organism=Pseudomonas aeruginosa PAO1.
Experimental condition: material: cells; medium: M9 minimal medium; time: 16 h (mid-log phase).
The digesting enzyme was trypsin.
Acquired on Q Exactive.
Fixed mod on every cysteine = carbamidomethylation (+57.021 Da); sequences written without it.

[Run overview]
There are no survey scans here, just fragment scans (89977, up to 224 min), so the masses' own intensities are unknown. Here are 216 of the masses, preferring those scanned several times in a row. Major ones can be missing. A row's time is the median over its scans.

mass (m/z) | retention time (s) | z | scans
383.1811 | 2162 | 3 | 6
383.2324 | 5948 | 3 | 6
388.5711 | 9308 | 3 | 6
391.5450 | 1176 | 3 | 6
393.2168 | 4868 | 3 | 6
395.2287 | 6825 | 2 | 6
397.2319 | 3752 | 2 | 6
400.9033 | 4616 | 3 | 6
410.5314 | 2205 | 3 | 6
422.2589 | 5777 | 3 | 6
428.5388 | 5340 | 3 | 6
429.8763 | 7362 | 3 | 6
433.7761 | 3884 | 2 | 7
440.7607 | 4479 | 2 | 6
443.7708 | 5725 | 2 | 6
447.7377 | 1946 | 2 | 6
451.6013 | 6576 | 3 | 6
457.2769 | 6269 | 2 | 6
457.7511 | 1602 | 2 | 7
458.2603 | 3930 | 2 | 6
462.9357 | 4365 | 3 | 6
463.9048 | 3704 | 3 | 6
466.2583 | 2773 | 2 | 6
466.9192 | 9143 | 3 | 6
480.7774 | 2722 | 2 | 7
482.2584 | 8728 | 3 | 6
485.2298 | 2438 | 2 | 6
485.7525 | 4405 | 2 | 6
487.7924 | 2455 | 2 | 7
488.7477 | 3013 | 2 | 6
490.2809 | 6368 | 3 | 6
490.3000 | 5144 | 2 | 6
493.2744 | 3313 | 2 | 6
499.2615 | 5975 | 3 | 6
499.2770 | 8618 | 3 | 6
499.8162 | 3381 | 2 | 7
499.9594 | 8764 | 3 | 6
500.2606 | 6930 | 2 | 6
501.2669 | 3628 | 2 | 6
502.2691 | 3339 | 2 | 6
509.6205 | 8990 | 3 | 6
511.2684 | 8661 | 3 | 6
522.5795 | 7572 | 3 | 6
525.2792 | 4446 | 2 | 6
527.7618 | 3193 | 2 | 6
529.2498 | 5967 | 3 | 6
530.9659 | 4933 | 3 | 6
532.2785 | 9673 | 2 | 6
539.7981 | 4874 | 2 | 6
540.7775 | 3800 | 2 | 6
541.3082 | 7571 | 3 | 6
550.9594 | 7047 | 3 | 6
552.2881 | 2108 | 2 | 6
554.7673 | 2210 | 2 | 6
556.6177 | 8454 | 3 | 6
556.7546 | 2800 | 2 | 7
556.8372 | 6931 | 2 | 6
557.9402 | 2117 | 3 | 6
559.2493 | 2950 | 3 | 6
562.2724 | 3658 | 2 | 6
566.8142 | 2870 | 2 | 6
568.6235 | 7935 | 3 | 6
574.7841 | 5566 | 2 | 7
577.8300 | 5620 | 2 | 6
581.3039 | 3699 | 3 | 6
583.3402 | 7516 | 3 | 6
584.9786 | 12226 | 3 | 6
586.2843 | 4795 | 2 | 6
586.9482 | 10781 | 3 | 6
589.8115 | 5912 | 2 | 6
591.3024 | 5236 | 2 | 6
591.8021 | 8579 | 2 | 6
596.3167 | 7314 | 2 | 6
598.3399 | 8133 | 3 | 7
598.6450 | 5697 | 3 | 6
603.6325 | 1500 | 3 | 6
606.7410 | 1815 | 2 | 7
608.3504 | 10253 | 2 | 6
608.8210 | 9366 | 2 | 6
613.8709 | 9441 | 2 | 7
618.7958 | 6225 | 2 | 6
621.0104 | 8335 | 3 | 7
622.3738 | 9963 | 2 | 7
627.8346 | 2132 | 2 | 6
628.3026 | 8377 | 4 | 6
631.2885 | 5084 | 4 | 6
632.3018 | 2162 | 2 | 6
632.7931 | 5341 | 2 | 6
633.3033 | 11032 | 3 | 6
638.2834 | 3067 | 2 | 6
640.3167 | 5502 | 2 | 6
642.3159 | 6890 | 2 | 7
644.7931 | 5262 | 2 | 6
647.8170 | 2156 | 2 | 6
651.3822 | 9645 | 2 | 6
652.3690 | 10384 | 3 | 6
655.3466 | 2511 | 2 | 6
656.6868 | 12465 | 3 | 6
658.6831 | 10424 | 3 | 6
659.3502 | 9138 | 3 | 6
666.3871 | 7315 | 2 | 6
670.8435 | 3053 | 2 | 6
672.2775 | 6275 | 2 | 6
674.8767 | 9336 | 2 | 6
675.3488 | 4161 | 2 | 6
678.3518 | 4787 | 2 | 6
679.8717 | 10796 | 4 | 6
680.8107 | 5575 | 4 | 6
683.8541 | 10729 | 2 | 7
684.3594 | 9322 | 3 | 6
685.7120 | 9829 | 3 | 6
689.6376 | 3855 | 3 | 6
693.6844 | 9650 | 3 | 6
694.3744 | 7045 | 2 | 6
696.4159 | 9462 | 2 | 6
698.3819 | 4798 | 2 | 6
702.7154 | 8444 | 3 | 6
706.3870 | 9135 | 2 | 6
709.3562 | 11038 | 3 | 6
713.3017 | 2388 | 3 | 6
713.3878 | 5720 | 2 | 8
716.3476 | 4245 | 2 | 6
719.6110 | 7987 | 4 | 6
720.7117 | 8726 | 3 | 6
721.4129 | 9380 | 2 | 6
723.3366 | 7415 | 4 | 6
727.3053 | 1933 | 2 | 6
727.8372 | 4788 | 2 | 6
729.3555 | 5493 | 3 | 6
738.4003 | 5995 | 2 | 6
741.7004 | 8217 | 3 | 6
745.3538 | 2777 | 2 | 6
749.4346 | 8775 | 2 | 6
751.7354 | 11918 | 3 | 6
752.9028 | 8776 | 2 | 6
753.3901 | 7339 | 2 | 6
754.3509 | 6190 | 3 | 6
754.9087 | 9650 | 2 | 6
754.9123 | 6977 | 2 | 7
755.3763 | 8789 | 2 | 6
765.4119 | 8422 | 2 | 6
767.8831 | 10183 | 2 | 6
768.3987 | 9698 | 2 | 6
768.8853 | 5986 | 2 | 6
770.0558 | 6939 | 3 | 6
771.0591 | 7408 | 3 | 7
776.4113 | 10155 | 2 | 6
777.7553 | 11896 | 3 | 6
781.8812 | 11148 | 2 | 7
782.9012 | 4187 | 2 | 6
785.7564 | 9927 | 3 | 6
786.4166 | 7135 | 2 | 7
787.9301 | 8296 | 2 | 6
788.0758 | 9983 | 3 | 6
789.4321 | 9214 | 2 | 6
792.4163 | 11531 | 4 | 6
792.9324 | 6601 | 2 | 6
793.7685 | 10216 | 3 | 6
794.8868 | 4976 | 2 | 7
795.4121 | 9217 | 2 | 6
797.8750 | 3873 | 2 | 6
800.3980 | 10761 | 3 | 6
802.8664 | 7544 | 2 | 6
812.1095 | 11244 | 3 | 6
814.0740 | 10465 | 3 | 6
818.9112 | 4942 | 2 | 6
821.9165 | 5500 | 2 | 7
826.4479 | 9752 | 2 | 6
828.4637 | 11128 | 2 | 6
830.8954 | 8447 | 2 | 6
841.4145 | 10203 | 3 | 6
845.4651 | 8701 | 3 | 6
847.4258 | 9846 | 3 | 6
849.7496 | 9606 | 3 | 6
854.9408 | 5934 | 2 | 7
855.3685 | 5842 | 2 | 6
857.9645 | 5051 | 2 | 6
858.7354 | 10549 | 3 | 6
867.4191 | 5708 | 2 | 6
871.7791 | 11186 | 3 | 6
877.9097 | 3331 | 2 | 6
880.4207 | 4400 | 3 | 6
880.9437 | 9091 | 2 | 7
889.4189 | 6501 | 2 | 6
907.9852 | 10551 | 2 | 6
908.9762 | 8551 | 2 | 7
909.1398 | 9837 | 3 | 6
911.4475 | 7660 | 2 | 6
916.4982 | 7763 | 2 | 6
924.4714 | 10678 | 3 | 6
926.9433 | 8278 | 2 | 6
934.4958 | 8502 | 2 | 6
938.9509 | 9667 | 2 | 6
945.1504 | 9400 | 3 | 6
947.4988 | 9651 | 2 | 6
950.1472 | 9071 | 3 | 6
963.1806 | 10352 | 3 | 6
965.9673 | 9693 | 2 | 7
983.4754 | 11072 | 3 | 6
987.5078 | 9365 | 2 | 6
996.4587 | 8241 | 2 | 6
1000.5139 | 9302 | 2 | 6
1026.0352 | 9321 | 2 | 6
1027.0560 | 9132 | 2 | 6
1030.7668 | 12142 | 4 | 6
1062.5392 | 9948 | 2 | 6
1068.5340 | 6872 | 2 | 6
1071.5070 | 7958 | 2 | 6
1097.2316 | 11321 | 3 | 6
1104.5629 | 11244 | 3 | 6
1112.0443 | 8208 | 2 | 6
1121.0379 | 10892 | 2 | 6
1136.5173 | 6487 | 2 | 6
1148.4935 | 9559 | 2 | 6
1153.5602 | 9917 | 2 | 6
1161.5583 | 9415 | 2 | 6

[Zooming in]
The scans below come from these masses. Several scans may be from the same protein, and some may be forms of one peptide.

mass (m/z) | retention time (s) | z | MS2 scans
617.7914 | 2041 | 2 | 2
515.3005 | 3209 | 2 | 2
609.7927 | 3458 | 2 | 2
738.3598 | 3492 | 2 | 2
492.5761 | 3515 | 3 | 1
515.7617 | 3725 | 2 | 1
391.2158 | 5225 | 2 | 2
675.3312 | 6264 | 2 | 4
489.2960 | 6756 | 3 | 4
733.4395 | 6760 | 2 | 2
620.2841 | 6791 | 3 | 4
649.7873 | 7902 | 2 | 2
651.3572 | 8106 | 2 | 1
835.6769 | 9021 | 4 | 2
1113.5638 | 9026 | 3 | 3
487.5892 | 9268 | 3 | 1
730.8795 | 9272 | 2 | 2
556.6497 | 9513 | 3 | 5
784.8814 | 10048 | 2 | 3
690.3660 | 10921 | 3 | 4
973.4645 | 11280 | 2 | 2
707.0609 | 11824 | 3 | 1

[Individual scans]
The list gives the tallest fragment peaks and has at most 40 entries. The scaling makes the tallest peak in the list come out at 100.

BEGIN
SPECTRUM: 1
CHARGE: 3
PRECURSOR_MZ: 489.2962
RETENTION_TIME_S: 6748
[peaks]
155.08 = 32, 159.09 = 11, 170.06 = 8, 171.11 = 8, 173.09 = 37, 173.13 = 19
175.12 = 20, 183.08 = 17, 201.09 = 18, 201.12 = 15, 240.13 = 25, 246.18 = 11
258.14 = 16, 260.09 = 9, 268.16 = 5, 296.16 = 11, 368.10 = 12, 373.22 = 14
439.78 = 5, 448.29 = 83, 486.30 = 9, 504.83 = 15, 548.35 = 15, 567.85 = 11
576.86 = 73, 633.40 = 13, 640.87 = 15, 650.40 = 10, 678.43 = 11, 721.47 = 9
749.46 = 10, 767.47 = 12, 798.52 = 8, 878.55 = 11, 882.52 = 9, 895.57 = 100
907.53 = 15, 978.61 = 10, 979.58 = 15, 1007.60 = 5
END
Peak labels: 246.18 y2, 798.52 y7, 895.57 y8, 448.29 y8++, 504.83 y9++, 548.35 y10++, 576.86 y11++, 633.40 y12++, 201.09 b2, 878.55 y8-NH3, 439.78 y8-NH3++, 567.85 y11-H2O++, 183.08 b2-H2O, 296.16 b3-H2O, 173.09 a2, 171.11 internal-LG, 173.13 internal-SL-CO, 201.12 internal-SL, 240.13 internal-LGS-H2O, 258.14 internal-LGS, 650.40 internal-PVRPLS
Suggested sequence: EALGSLPVRPLSVK
Est. probability: 0.99
Also possible: none close

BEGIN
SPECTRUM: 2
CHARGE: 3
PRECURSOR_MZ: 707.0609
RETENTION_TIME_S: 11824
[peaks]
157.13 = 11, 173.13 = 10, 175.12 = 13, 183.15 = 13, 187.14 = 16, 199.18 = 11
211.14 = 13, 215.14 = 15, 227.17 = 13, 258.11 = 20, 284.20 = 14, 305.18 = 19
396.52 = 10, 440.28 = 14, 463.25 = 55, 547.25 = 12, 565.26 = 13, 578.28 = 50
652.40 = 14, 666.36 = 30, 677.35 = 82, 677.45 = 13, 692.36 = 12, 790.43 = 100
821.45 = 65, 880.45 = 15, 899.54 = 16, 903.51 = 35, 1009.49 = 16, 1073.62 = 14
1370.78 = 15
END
Peak labels: 305.18 y3, 463.25 y5, 578.28 y6, 677.35 y7, 790.43 y8, 903.51 y9, 1073.62 y11, 1370.78 y14, 565.26 b6, 258.11 b3-H2O, 547.25 b6-H2O, 199.18 internal-LI-CO, 227.17 internal-LI, 284.20 internal-LGL
Suggested sequence: SSTFAAIAPSLGLILVDSASAK
Est. probability: 0.90
Also possible: none close

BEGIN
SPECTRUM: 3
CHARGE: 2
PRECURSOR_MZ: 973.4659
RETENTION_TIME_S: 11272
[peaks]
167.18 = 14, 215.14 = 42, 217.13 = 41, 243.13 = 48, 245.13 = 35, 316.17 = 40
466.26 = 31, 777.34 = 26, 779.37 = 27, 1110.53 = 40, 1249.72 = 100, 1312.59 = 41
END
Peak labels: 466.26 y4, 1110.53 y10, 1312.59 y12, 243.13 b2, 215.14 a2, 217.13 internal-FP-CO, 245.13 internal-FP, 316.17 internal-PFA
Suggested sequence: ELFPFAMTGEELDGYVK
Est. probability: 0.90
Also possible: none close

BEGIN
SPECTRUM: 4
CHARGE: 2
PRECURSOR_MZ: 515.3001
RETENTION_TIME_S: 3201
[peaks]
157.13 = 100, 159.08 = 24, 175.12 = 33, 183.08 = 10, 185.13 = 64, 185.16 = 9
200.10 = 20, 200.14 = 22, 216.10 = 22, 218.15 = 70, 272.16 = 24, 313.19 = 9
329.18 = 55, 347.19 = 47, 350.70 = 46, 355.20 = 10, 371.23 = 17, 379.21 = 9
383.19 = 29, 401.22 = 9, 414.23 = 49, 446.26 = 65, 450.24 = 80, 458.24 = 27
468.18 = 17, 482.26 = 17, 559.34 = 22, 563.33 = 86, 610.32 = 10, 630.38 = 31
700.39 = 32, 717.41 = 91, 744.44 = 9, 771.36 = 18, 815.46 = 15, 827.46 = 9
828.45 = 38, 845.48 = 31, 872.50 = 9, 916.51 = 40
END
Peak labels: 218.15 y2, 347.19 y3, 446.26 y4, 559.34 y5, 630.38 y6, 717.41 y7, 845.48 y8, 916.51 y9, 185.13 b2, 313.19 b3, 200.14 y2-H2O, 329.18 y3-H2O, 700.39 y7-NH3, 350.70 y7-NH3++, 827.46 y8-H2O, 828.45 y8-NH3, 414.23 y8-H2O++, 450.24 y9-NH3++, 383.19 b4-NH3, 157.13 a2, 159.08 internal-SA, 200.10 internal-AQ, 216.10 internal-QS, 272.16 internal-SAL, 371.23 internal-SALV
Suggested sequence: LAQSALVEAK
Est. probability: 0.99
Also possible: none close

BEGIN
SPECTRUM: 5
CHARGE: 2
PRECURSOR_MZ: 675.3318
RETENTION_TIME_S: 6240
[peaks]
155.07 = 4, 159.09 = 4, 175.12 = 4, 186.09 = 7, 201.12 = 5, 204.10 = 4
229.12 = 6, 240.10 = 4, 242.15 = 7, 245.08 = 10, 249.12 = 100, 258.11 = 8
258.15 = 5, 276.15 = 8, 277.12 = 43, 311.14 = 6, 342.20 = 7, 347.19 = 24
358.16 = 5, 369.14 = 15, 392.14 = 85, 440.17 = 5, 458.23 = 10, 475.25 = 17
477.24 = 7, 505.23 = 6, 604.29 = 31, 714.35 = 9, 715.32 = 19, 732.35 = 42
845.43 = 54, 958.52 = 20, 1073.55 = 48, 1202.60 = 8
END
Peak labels: 276.15 y2, 347.19 y3, 475.25 y4, 604.29 y5, 732.35 y6, 845.43 y7, 958.52 y8, 1073.55 y9, 277.12 b2, 392.14 b3, 505.23 b4, 258.15 y2-H2O, 458.23 y4-NH3, 714.35 y6-H2O, 715.32 y6-NH3, 249.12 a2, 477.24 a4, 201.12 internal-DL-CO, 229.12 internal-DL, 240.10 internal-QE-H2O, 242.15 internal-LQ, 245.08 internal-ED, 258.11 internal-QE, 342.20 internal-DLL, 358.16 internal-EDL
Suggested sequence: FEDLLQEQAEK
Est. probability: 0.99
Also possible: none close

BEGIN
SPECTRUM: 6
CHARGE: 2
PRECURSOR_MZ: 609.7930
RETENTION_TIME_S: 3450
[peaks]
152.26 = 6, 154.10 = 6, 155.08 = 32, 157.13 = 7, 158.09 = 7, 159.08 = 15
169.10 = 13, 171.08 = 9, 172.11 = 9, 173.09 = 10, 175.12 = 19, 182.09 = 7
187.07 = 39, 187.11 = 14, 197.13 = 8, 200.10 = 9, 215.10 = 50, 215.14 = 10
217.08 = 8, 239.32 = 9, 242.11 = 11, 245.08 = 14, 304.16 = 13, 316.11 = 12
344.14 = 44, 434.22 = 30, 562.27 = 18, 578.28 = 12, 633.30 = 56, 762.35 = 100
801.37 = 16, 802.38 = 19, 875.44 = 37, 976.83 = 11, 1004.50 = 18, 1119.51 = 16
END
Peak labels: 175.12 y1, 434.22 y3, 562.27 y4, 762.35 y6, 875.44 y7, 1119.51 y9, 215.10 b2, 344.14 b3, 158.09 y1-NH3, 187.11 a2, 172.11 internal-AQ-CO, 200.10 internal-AQ, 217.08 internal-DE-CO, 245.08 internal-DE
Suggested sequence: VDEIEAQQMR
Est. probability: 0.99
Also possible: none close

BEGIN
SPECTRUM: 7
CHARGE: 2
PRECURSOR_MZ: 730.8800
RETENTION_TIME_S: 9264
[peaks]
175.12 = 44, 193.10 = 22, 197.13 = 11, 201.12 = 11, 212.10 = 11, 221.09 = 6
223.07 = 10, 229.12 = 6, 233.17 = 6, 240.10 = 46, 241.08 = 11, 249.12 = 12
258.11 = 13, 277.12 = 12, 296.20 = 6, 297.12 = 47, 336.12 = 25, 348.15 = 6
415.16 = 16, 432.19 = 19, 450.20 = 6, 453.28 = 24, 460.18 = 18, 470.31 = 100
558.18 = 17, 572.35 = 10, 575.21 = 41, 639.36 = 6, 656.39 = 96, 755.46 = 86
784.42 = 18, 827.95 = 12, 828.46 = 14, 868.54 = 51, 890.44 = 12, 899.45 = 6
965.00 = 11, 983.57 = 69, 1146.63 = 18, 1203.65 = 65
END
Peak labels: 175.12 y1, 470.31 y4, 656.39 y5, 755.46 y6, 868.54 y7, 983.57 y8, 1146.63 y9, 1203.65 y10, 258.11 b2, 453.28 y4-NH3, 639.36 y5-NH3, 240.10 b2-H2O, 241.08 b2-NH3, 297.12 b3-H2O, 460.18 b4-H2O, 575.21 b5-H2O, 193.10 internal-GY-CO, 197.13 internal-PV, 201.12 internal-DI-CO, 221.09 internal-GY, 229.12 internal-DI, 296.20 internal-PVV, 336.12 internal-GYD
Suggested sequence: EQGYDIVWPVVR
Est. probability: 0.99
Also possible: none close

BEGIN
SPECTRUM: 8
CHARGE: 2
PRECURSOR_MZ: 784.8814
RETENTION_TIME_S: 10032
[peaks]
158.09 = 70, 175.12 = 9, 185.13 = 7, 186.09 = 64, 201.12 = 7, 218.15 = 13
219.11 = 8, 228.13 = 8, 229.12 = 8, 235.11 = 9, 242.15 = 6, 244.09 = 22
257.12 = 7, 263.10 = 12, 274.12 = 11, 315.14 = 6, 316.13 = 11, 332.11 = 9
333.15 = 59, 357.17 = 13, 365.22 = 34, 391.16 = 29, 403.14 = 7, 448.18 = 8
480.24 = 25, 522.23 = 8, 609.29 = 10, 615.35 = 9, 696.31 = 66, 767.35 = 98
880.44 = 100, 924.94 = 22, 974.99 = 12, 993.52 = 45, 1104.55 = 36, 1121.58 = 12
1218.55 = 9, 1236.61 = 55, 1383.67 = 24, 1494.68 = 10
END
Peak labels: 218.15 y2, 365.22 y3, 480.24 y4, 609.29 y5, 696.31 y6, 767.35 y7, 880.44 y8, 993.52 y9, 1121.58 y10, 1236.61 y11, 1383.67 y12, 186.09 b2, 333.15 b3, 448.18 b4, 201.12 y2-NH3, 1104.55 y10-NH3, 315.14 b3-H2O, 316.13 b3-NH3, 158.09 a2, 185.13 internal-LA, 219.11 internal-AF, 235.11 internal-FD-CO, 242.15 internal-QL, 244.09 internal-DQ, 263.10 internal-FD, 332.11 internal-SED, 357.17 internal-DQL, 391.16 internal-FDQ, 403.14 internal-ASED
Suggested sequence: NAFDQLLASEDFAK
Est. probability: 0.99
Also possible: none close

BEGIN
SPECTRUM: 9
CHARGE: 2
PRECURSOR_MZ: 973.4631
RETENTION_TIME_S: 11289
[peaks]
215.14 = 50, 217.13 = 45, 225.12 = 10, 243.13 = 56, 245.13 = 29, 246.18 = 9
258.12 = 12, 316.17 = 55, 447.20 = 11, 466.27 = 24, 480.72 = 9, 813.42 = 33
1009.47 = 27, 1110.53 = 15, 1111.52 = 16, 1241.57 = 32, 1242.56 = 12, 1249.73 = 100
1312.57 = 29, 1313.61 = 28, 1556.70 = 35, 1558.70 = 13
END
The same precursor as scan 3 and at about the same time. Shared peaks include scan 3's b2, y4 and y10.
Peak labels: 246.18 y2, 466.27 y4, 1009.47 y9, 1110.53 y10, 1241.57 y11, 1556.70 y14, 243.13 b2, 225.12 b2-H2O, 215.14 a2, 316.17 internal-PFA, 447.20 internal-PFAM
Suggested sequence: ELFPFAMTGEELDGYVK
Est. probability: 0.90
Also possible: none close

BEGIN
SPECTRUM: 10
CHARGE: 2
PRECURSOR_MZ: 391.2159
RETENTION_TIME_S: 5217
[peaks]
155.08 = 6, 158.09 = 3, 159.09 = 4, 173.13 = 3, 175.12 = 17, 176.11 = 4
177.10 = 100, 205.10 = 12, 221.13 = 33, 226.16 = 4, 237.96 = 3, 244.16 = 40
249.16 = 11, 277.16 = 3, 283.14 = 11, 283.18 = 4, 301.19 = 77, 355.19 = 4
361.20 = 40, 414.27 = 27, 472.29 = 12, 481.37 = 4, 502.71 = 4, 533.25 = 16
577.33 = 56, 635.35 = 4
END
Peak labels: 244.16 y2, 301.19 y3, 414.27 y4, 577.33 y5, 205.10 b2, 226.16 y2-H2O, 283.18 y3-H2O, 177.10 a2, 155.08 internal-GP, 249.16 internal-YL-CO, 277.16 internal-YL
Suggested sequence: GFYLGPK
Est. probability: 0.99
Also possible: none close

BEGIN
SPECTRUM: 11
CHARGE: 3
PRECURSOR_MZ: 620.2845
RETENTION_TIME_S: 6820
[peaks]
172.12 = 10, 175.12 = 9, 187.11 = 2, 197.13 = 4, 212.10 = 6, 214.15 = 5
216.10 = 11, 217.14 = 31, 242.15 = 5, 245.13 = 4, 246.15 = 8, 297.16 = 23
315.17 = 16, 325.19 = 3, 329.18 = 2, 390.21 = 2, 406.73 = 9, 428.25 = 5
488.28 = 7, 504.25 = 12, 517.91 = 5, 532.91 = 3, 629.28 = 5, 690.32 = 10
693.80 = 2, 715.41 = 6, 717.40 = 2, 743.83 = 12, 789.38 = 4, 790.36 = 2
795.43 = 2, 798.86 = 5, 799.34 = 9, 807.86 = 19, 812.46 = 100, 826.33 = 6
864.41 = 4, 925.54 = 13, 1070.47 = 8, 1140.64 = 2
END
Peak labels: none made
Suggested sequence: not identified
Several fragments fit a peptide of similar m/z: VSQLPNIIEAR, 2+, precursor 620.36. Ions: 175.12 y1, 187.11 b2, 246.15 y2, 315.17 b3, 428.25 b4, 488.28 y4, 715.41 y6, 812.46 y7, 925.54 y8, 1140.64 y10

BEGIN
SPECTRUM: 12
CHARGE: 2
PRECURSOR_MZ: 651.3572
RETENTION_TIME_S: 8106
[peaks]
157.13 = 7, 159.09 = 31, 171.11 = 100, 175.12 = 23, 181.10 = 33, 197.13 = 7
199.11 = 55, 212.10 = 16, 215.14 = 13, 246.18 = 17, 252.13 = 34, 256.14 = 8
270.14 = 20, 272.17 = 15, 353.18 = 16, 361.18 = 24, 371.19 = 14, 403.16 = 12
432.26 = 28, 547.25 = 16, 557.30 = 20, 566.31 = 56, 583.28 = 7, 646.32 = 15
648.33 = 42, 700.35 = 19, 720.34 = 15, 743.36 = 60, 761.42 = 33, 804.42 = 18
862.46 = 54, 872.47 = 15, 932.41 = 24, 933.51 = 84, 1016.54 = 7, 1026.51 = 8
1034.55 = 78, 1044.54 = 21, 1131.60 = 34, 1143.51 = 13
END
Peak labels: 246.18 y2, 432.26 y3, 648.33 y5, 761.42 y6, 862.46 y7, 933.51 y8, 1034.55 y9, 1131.60 y10, 566.31 y10++, 171.11 b2, 1016.54 y9-H2O, 557.30 y10-H2O++, 181.10 internal-PT-H2O, 197.13 internal-TL-H2O, 199.11 internal-PT, 215.14 internal-TL, 252.13 internal-APT-H2O, 270.14 internal-APT, 371.19 internal-PTAT, 403.16 internal-TDW, 159.09 immonium W
Suggested sequence: VAPTATLTDWVK
Est. probability: 0.99
Also possible: none close
Likely also present: LGLTNSHFMDATGLPNPDHYSSAR, 4+, precursor 651.06. Ions: 175.12 y1, 583.28 y5, 720.34 y6, 932.41 y8, 1143.51 y10

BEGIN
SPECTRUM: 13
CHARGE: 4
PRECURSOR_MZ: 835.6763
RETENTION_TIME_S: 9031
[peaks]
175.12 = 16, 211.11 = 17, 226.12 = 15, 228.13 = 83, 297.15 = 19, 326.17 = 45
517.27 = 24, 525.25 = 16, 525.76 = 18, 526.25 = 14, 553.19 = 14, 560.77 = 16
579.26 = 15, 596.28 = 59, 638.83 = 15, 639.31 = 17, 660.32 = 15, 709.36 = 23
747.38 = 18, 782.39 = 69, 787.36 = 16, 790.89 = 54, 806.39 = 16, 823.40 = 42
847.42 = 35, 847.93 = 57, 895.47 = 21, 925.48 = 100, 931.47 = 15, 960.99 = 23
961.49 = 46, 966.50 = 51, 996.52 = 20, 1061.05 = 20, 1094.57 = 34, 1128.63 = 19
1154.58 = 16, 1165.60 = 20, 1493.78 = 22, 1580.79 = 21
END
Peak labels: 175.12 y1, 517.27 y5, 782.39 y7, 895.47 y8, 966.50 y9, 1094.57 y10, 1165.60 y11, 747.38 y14++, 1580.79 y15, 790.89 y15++, 847.42 y16++, 925.48 y18++, 960.99 y19++, 996.52 y20++, 228.13 b2, 709.36 b7, 823.40 b8, 638.83 y12-NH3++, 211.11 b2-NH3, 806.39 b8-NH3, 226.12 internal-QP, 297.15 internal-PQA, 326.17 internal-PID, 596.28 internal-PQAGQN, 847.93 y16++ iso1, 961.49 y19++ iso1
Suggested sequence: VQPQAGQNPIDAGAAAGVLSAEQAQALHQAEAAR isolated at M+1
Est. probability: 0.90
Also possible: none close

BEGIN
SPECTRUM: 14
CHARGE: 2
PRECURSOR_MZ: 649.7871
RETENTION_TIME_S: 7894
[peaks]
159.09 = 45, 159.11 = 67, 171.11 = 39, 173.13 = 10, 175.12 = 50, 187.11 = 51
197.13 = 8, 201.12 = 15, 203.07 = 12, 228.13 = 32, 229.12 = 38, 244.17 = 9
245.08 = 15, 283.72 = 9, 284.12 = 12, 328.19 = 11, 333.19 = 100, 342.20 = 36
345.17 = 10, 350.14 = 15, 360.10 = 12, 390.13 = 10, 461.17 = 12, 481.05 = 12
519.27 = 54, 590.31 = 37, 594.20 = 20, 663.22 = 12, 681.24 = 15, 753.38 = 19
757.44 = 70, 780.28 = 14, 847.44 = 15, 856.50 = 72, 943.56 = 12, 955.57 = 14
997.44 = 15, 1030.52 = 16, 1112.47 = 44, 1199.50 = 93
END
Peak labels: 333.19 y2, 519.27 y3, 590.31 y4, 753.38 y5, 997.44 y7, 1112.47 y8, 1199.50 y9, 187.11 b2, 284.12 b3-H2O, 159.11 a2, 203.07 internal-SD, 245.08 internal-DE, 350.14 internal-DYA, 360.10 internal-DED, 159.09 immonium W
Suggested sequence: VSDEDYAWWK
Est. probability: 0.99
Also possible: none close

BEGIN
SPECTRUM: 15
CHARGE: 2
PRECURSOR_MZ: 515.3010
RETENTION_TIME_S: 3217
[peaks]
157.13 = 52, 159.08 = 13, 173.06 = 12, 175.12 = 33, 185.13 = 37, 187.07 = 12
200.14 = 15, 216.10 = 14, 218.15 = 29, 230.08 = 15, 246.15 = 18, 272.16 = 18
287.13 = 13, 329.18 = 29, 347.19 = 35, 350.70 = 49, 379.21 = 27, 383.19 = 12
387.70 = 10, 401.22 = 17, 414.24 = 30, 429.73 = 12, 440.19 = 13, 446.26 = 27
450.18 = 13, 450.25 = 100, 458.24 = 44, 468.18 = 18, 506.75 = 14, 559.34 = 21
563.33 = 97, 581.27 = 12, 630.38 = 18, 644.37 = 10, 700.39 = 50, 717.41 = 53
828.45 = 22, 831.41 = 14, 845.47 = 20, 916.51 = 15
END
The same precursor as scan 4 and at about the same time. The peaks in common include scan 4's y2, y3, y4, y5, y6, y7, y8 and y9.
Peak labels: 218.15 y2, 347.19 y3, 446.26 y4, 559.34 y5, 630.38 y6, 717.41 y7, 845.47 y8, 916.51 y9, 185.13 b2, 200.14 y2-H2O, 329.18 y3-H2O, 700.39 y7-NH3, 350.70 y7-NH3++, 828.45 y8-NH3, 414.24 y8-H2O++, 450.25 y9-NH3++, 383.19 b4-NH3, 157.13 a2, 159.08 internal-SA, 216.10 internal-QS, 272.16 internal-SAL, 287.13 internal-AQS
Suggested sequence: LAQSALVEAK
Est. probability: 0.99
Also possible: none close

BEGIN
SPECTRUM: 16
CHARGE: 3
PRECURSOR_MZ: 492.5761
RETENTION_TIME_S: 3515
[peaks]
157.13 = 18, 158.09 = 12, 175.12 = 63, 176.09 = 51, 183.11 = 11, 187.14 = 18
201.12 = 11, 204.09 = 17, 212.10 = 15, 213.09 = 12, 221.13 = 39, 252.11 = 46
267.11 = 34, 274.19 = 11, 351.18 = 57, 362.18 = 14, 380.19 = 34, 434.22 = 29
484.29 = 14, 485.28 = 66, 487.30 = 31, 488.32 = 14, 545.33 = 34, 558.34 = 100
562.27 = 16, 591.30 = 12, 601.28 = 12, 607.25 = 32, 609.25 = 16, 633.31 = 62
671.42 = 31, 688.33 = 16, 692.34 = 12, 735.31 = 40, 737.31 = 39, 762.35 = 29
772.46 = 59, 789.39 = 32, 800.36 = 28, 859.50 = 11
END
Against scan 6, the neutral mass is about 257.14 Da heavier. The peaks in common include that scan's y1, y3, y4 and y6. Shifted by that mass: scan 6's b3 to 601.28 (b5 here).
Peak labels: 175.12 y1, 434.22 y3, 562.27 y4, 633.31 y5, 762.35 y6, 601.28 b5, 158.09 y1-NH3
Suggested sequence: EKVDEIEAQQMR
Est. probability: 0.99
Also possible: none close

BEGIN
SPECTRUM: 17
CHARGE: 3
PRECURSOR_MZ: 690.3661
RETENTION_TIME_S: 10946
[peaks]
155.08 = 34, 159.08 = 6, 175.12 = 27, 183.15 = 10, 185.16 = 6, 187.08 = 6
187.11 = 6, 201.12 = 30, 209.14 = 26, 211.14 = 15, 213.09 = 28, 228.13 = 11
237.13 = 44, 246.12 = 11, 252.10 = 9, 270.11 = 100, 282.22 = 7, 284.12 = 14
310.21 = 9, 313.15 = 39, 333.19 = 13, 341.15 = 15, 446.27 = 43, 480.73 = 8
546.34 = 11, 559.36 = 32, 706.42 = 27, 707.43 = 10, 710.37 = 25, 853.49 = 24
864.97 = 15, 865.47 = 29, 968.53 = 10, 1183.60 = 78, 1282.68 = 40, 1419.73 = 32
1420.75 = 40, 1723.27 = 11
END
Peak labels: 175.12 y1, 333.19 y3, 446.27 y4, 559.36 y5, 706.42 y6, 853.49 y7, 968.53 y8, 1183.60 y10, 1282.68 y11, 1419.73 y12, 710.37 y12++, 864.97 y15++, 155.08 b2, 270.11 b3, 341.15 b4, 252.10 b3-H2O, 313.15 a4, 159.08 internal-SA, 183.15 internal-PL-CO, 187.11 internal-VS, 201.12 internal-IS, 209.14 internal-VH-CO, 211.14 internal-PL, 213.09 internal-PD, 237.13 internal-VH, 284.12 internal-PDA, 310.21 internal-PLV, 546.34 internal-PLVHV, 865.47 y15++ iso1
Suggested sequence: GPDAPLVHVSQDFFLISAR
Est. probability: 0.99
Also possible: none close

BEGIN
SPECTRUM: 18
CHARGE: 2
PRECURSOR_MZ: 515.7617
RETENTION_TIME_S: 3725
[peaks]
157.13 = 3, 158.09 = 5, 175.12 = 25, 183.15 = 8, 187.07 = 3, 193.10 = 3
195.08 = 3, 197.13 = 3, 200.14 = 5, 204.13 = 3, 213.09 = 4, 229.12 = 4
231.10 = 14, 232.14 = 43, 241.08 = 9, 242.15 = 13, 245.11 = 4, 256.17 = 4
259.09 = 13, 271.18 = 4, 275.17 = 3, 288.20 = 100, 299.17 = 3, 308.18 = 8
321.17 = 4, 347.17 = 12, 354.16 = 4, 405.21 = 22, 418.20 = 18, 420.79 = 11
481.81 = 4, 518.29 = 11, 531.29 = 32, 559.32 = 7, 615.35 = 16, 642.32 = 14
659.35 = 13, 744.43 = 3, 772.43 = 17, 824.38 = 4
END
Peak labels: 175.12 y1, 232.14 y2, 347.17 y3, 418.20 y4, 531.29 y5, 659.35 y6, 772.43 y7, 259.09 b2, 158.09 y1-NH3, 642.32 y6-NH3, 321.17 y6-H2O++, 241.08 b2-H2O, 354.16 b3-H2O, 231.10 a2, 187.07 internal-AD, 242.15 internal-LQ
Suggested sequence: EELQLADGR
Est. probability: 0.99
Also possible: none close

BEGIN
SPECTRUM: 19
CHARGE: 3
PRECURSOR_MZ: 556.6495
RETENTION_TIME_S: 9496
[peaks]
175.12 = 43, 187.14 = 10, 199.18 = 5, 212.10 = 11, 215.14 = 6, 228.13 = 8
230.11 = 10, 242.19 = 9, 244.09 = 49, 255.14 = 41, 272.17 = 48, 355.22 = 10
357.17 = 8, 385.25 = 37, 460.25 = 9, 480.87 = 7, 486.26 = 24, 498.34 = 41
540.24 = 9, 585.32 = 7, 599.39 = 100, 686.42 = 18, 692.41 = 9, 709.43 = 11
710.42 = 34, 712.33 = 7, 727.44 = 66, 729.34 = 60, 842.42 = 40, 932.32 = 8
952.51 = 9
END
Peak labels: 175.12 y1, 272.17 y2, 385.25 y3, 498.34 y4, 599.39 y5, 727.44 y6, 244.09 b2, 357.17 b3, 729.34 b6, 842.42 b7, 255.14 y2-NH3, 709.43 y6-H2O, 710.42 y6-NH3, 355.22 y6-H2O++, 187.14 internal-TL-CO, 212.10 internal-QT-H2O, 215.14 internal-TL, 228.13 internal-VQ, 230.11 internal-QT, 242.19 internal-LK, 486.26 internal-LKDE
Suggested sequence: DQLKDEIVQTLLPR
Est. probability: 0.99
Also possible: none close

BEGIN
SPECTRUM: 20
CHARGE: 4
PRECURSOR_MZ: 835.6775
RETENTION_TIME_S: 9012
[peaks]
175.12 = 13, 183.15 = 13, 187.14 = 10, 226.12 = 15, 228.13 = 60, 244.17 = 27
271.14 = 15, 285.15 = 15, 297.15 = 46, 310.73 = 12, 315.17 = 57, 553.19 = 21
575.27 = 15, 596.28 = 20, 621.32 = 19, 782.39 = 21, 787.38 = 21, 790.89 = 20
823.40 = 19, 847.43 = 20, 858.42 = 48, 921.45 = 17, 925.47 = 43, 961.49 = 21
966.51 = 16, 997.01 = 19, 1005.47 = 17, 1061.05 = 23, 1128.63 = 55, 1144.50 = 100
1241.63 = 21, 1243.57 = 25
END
Peak labels: 175.12 y1, 782.39 y7, 966.51 y9, 790.89 y15++, 847.43 y16++, 925.47 y18++, 228.13 b2, 823.40 b8, 271.14 internal-AQA, 297.15 internal-PQA, 596.28 internal-PQAGQN
Suggested sequence: VQPQAGQNPIDAGAAAGVLSAEQAQALHQAEAAR isolated at M+1
Est. probability: 0.60
Also possible: none close

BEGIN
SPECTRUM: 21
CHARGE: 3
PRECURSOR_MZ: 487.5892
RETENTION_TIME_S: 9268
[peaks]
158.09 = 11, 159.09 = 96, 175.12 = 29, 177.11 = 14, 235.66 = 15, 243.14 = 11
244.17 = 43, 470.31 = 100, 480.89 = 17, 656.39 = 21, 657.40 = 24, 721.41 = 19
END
The same neutral mass as scan 7, in a different charge state and at about the same time. Recurring here: that scan's y1, y4 and y5.
Peak labels: 175.12 y1, 470.31 y4, 235.66 y4++, 656.39 y5, 158.09 y1-NH3, 159.09 immonium W
Suggested sequence: EQGYDIVWPVVR
Est. probability: 0.90
Also possible: none close

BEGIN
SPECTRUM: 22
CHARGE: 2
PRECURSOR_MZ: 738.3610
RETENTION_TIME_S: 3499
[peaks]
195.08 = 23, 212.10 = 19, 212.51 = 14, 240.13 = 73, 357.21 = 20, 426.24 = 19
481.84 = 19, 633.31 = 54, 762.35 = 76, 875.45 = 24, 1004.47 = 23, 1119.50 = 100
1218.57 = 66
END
Against scan 6, the neutral mass is about 257.14 Da heavier. The peaks in common include scan 6's y6, y7 and y9.
Peak labels: 633.31 y5, 762.35 y6, 875.45 y7, 1004.47 y8, 1119.50 y9, 1218.57 y10, 357.21 b3, 240.13 b2-H2O
Suggested sequence: EKVDEIEAQQMR
Est. probability: 0.99
Also possible: none close

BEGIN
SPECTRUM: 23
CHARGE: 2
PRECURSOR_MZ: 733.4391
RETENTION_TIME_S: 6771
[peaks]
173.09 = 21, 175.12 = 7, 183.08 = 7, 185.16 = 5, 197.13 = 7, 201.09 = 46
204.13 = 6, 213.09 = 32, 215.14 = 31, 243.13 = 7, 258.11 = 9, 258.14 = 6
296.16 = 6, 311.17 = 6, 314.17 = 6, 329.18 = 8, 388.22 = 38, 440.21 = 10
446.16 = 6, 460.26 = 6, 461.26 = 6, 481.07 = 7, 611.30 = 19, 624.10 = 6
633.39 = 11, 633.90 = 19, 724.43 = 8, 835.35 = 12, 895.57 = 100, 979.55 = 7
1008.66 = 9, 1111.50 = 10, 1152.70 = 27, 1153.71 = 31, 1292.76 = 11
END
Same neutral mass as scan 1, in a different charge state and at about the same time. The peaks in common include scan 1's b2, y8 and y12++.
Peak labels: 895.57 y8, 1008.66 y9, 1152.70 y11, 633.39 y12++, 201.09 b2, 314.17 b3, 183.08 b2-H2O, 296.16 b3-H2O, 440.21 b5-H2O, 173.09 a2, 724.43 p-H2O++, 197.13 internal-PV, 258.14 internal-LGS, 329.18 internal-ALGS, 1153.71 y11 iso1
Suggested sequence: EALGSLPVRPLSVK
Est. probability: 0.90
Also possible: none close

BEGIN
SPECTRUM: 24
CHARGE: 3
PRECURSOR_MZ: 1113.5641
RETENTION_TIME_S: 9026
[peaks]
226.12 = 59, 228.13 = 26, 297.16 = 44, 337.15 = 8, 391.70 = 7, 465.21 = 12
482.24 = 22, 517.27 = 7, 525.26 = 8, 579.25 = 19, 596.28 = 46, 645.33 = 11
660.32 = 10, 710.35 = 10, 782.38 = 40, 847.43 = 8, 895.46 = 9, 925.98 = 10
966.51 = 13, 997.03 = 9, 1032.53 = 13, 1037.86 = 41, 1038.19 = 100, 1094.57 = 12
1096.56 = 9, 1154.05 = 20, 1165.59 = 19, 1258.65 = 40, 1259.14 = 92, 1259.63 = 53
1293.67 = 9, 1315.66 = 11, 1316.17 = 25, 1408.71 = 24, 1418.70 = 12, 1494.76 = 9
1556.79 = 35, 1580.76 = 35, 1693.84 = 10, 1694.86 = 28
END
Peak labels: 517.27 y5, 645.33 y6, 782.38 y7, 391.70 y7++, 895.46 y8, 966.51 y9, 1094.57 y10, 1165.59 y11, 1293.67 y12, 1580.76 y15, 1693.84 y16, 847.43 y16++, 1258.65 y26++, 1315.66 y27++, 228.13 b2, 1418.70 b15, 297.16 internal-PQA, 482.24 internal-PQAGQ, 525.26 internal-PIDAGA, 596.28 internal-PQAGQN, 1259.14 y26++ iso1, 1316.17 y27++ iso1
Suggested sequence: VQPQAGQNPIDAGAAAGVLSAEQAQALHQAEAAR
Est. probability: 0.90
Also possible: none close

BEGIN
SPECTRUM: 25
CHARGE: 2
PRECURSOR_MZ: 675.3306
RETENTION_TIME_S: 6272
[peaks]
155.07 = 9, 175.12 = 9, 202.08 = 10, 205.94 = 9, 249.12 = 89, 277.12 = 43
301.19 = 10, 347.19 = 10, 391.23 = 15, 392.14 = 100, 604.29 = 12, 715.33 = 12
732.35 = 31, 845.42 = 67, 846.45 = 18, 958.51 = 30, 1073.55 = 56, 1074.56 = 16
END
The same precursor as scan 5. Shared peaks include that scan's b2, b3, y3, y5, y6, y7, y8 and y9.
Peak labels: 347.19 y3, 604.29 y5, 732.35 y6, 845.42 y7, 958.51 y8, 1073.55 y9, 277.12 b2, 392.14 b3, 715.33 y6-NH3, 249.12 a2
Suggested sequence: FEDLLQEQAEK
Est. probability: 0.99
Also possible: none close

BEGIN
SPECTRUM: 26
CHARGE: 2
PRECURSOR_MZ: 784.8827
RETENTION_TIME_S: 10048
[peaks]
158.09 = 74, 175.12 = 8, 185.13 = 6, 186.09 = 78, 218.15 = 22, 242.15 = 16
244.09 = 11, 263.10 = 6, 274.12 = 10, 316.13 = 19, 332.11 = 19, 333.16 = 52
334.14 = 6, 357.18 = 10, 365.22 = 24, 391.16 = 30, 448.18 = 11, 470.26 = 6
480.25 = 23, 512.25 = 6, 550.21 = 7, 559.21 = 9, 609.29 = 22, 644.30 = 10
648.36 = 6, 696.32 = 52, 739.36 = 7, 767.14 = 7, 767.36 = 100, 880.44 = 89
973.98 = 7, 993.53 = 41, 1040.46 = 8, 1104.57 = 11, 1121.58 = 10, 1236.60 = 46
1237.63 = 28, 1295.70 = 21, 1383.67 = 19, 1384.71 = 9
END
The same precursor as scan 8 and at about the same time. Recurring here: scan 8's y5, y6, y7, y8, y9, y10, y11 and y12.
Peak labels: 218.15 y2, 365.22 y3, 480.25 y4, 609.29 y5, 696.32 y6, 767.36 y7, 880.44 y8, 993.53 y9, 1121.58 y10, 1236.60 y11, 1383.67 y12, 186.09 b2, 333.16 b3, 448.18 b4, 1104.57 y10-NH3, 316.13 b3-NH3, 559.21 b5-NH3, 158.09 a2, 185.13 internal-LA, 242.15 internal-QL, 244.09 internal-DQ, 263.10 internal-FD, 332.11 internal-SED, 334.14 internal-AFD, 357.18 internal-DQL, 391.16 internal-FDQ, 470.26 internal-DQLL
Suggested sequence: NAFDQLLASEDFAK
Est. probability: 0.99
Also possible: none close

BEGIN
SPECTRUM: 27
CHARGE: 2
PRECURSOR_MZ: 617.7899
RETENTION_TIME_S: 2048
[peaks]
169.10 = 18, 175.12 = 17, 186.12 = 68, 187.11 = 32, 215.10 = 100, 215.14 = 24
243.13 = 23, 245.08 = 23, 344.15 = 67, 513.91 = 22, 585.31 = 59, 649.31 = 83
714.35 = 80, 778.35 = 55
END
Compared with scan 6, this peptide measures about 15.99 Da heavier. The peaks in common include that scan's b2, b3 and y1. Shifted by that mass: that scan's y6 to 778.35.
Peak labels: 175.12 y1, 649.31 y5, 778.35 y6, 215.10 b2, 344.15 b3, 585.31 y5-CH4SO, 714.35 y6-CH4SO, 187.11 a2, 215.14 internal-EI-CO, 243.13 internal-EI, 245.08 internal-DE
Suggested sequence: VDEIEAQQM(ox)R
Est. probability: 0.99
Also possible: none close

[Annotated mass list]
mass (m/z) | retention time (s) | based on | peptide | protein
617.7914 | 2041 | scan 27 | VDEIEAQQM(ox)R | rdgC
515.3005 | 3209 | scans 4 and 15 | LAQSALVEAK | Tripartite tricarboxylate transporter substrate binding protein (Q9I5H5)
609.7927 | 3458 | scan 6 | VDEIEAQQMR | rdgC
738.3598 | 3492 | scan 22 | EKVDEIEAQQMR | rdgC
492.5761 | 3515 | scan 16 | EKVDEIEAQQMR | rdgC
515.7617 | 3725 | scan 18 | EELQLADGR | Acyl-coenzyme A dehydrogenase (Q9I028)
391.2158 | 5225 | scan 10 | GFYLGPK | Tripartite tricarboxylate transporter substrate binding protein (Q9I5H5)
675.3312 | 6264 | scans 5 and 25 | FEDLLQEQAEK | rdgC
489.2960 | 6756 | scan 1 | EALGSLPVRPLSVK | rdgC
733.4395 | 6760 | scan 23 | EALGSLPVRPLSVK | rdgC
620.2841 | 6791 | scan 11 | no label | -
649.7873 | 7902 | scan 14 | VSDEDYAWWK | Tripartite tricarboxylate transporter substrate binding protein (Q9I5H5)
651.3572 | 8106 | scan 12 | VAPTATLTDWVK | rdgC
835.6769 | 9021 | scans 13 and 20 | VQPQAGQNPIDAGAAAGVLSAEQAQALHQAEAAR isolated at M+1 | Acyl-coenzyme A dehydrogenase (Q9I028)
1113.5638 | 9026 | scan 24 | VQPQAGQNPIDAGAAAGVLSAEQAQALHQAEAAR | Acyl-coenzyme A dehydrogenase (Q9I028)
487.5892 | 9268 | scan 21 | EQGYDIVWPVVR | Tripartite tricarboxylate transporter substrate binding protein (Q9I5H5)
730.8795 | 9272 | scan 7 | EQGYDIVWPVVR | Tripartite tricarboxylate transporter substrate binding protein (Q9I5H5)
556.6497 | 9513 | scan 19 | DQLKDEIVQTLLPR | rdgC
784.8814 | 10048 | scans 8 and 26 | NAFDQLLASEDFAK | Tripartite tricarboxylate transporter substrate binding protein (Q9I5H5)
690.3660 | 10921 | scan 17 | GPDAPLVHVSQDFFLISAR | rdgC
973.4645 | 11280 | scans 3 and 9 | ELFPFAMTGEELDGYVK | Tripartite tricarboxylate transporter substrate binding protein (Q9I5H5)
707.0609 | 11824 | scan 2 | SSTFAAIAPSLGLILVDSASAK | rdgC

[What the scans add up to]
- Scans 1, 2, 5, 6, 12, 16, 17, 19, 22, 23, 25 and 27: 8 peptides of Recombination-associated protein RdgC (rdgC, Q9HYX7). These scans cover residues 51-69, 86-97, 105-118, 124-145, 156-181 and 255-265 of its 306 residues.
- Scans 3, 4, 7, 8, 9, 10, 14, 15, 21 and 26: 6 peptides of Tripartite tricarboxylate transporter substrate binding protein (PA0754, Q9I5H5). These scans cover residues 48-57, 246-288 and 294-310 of its 327 residues.
- Scans 13, 18 and 24: 2 peptides of Acyl-coenzyme A dehydrogenase (PA2815, Q9I028). These scans cover residues 760-793 and 805-813 of its 815 residues. Scan 20 may belong here too.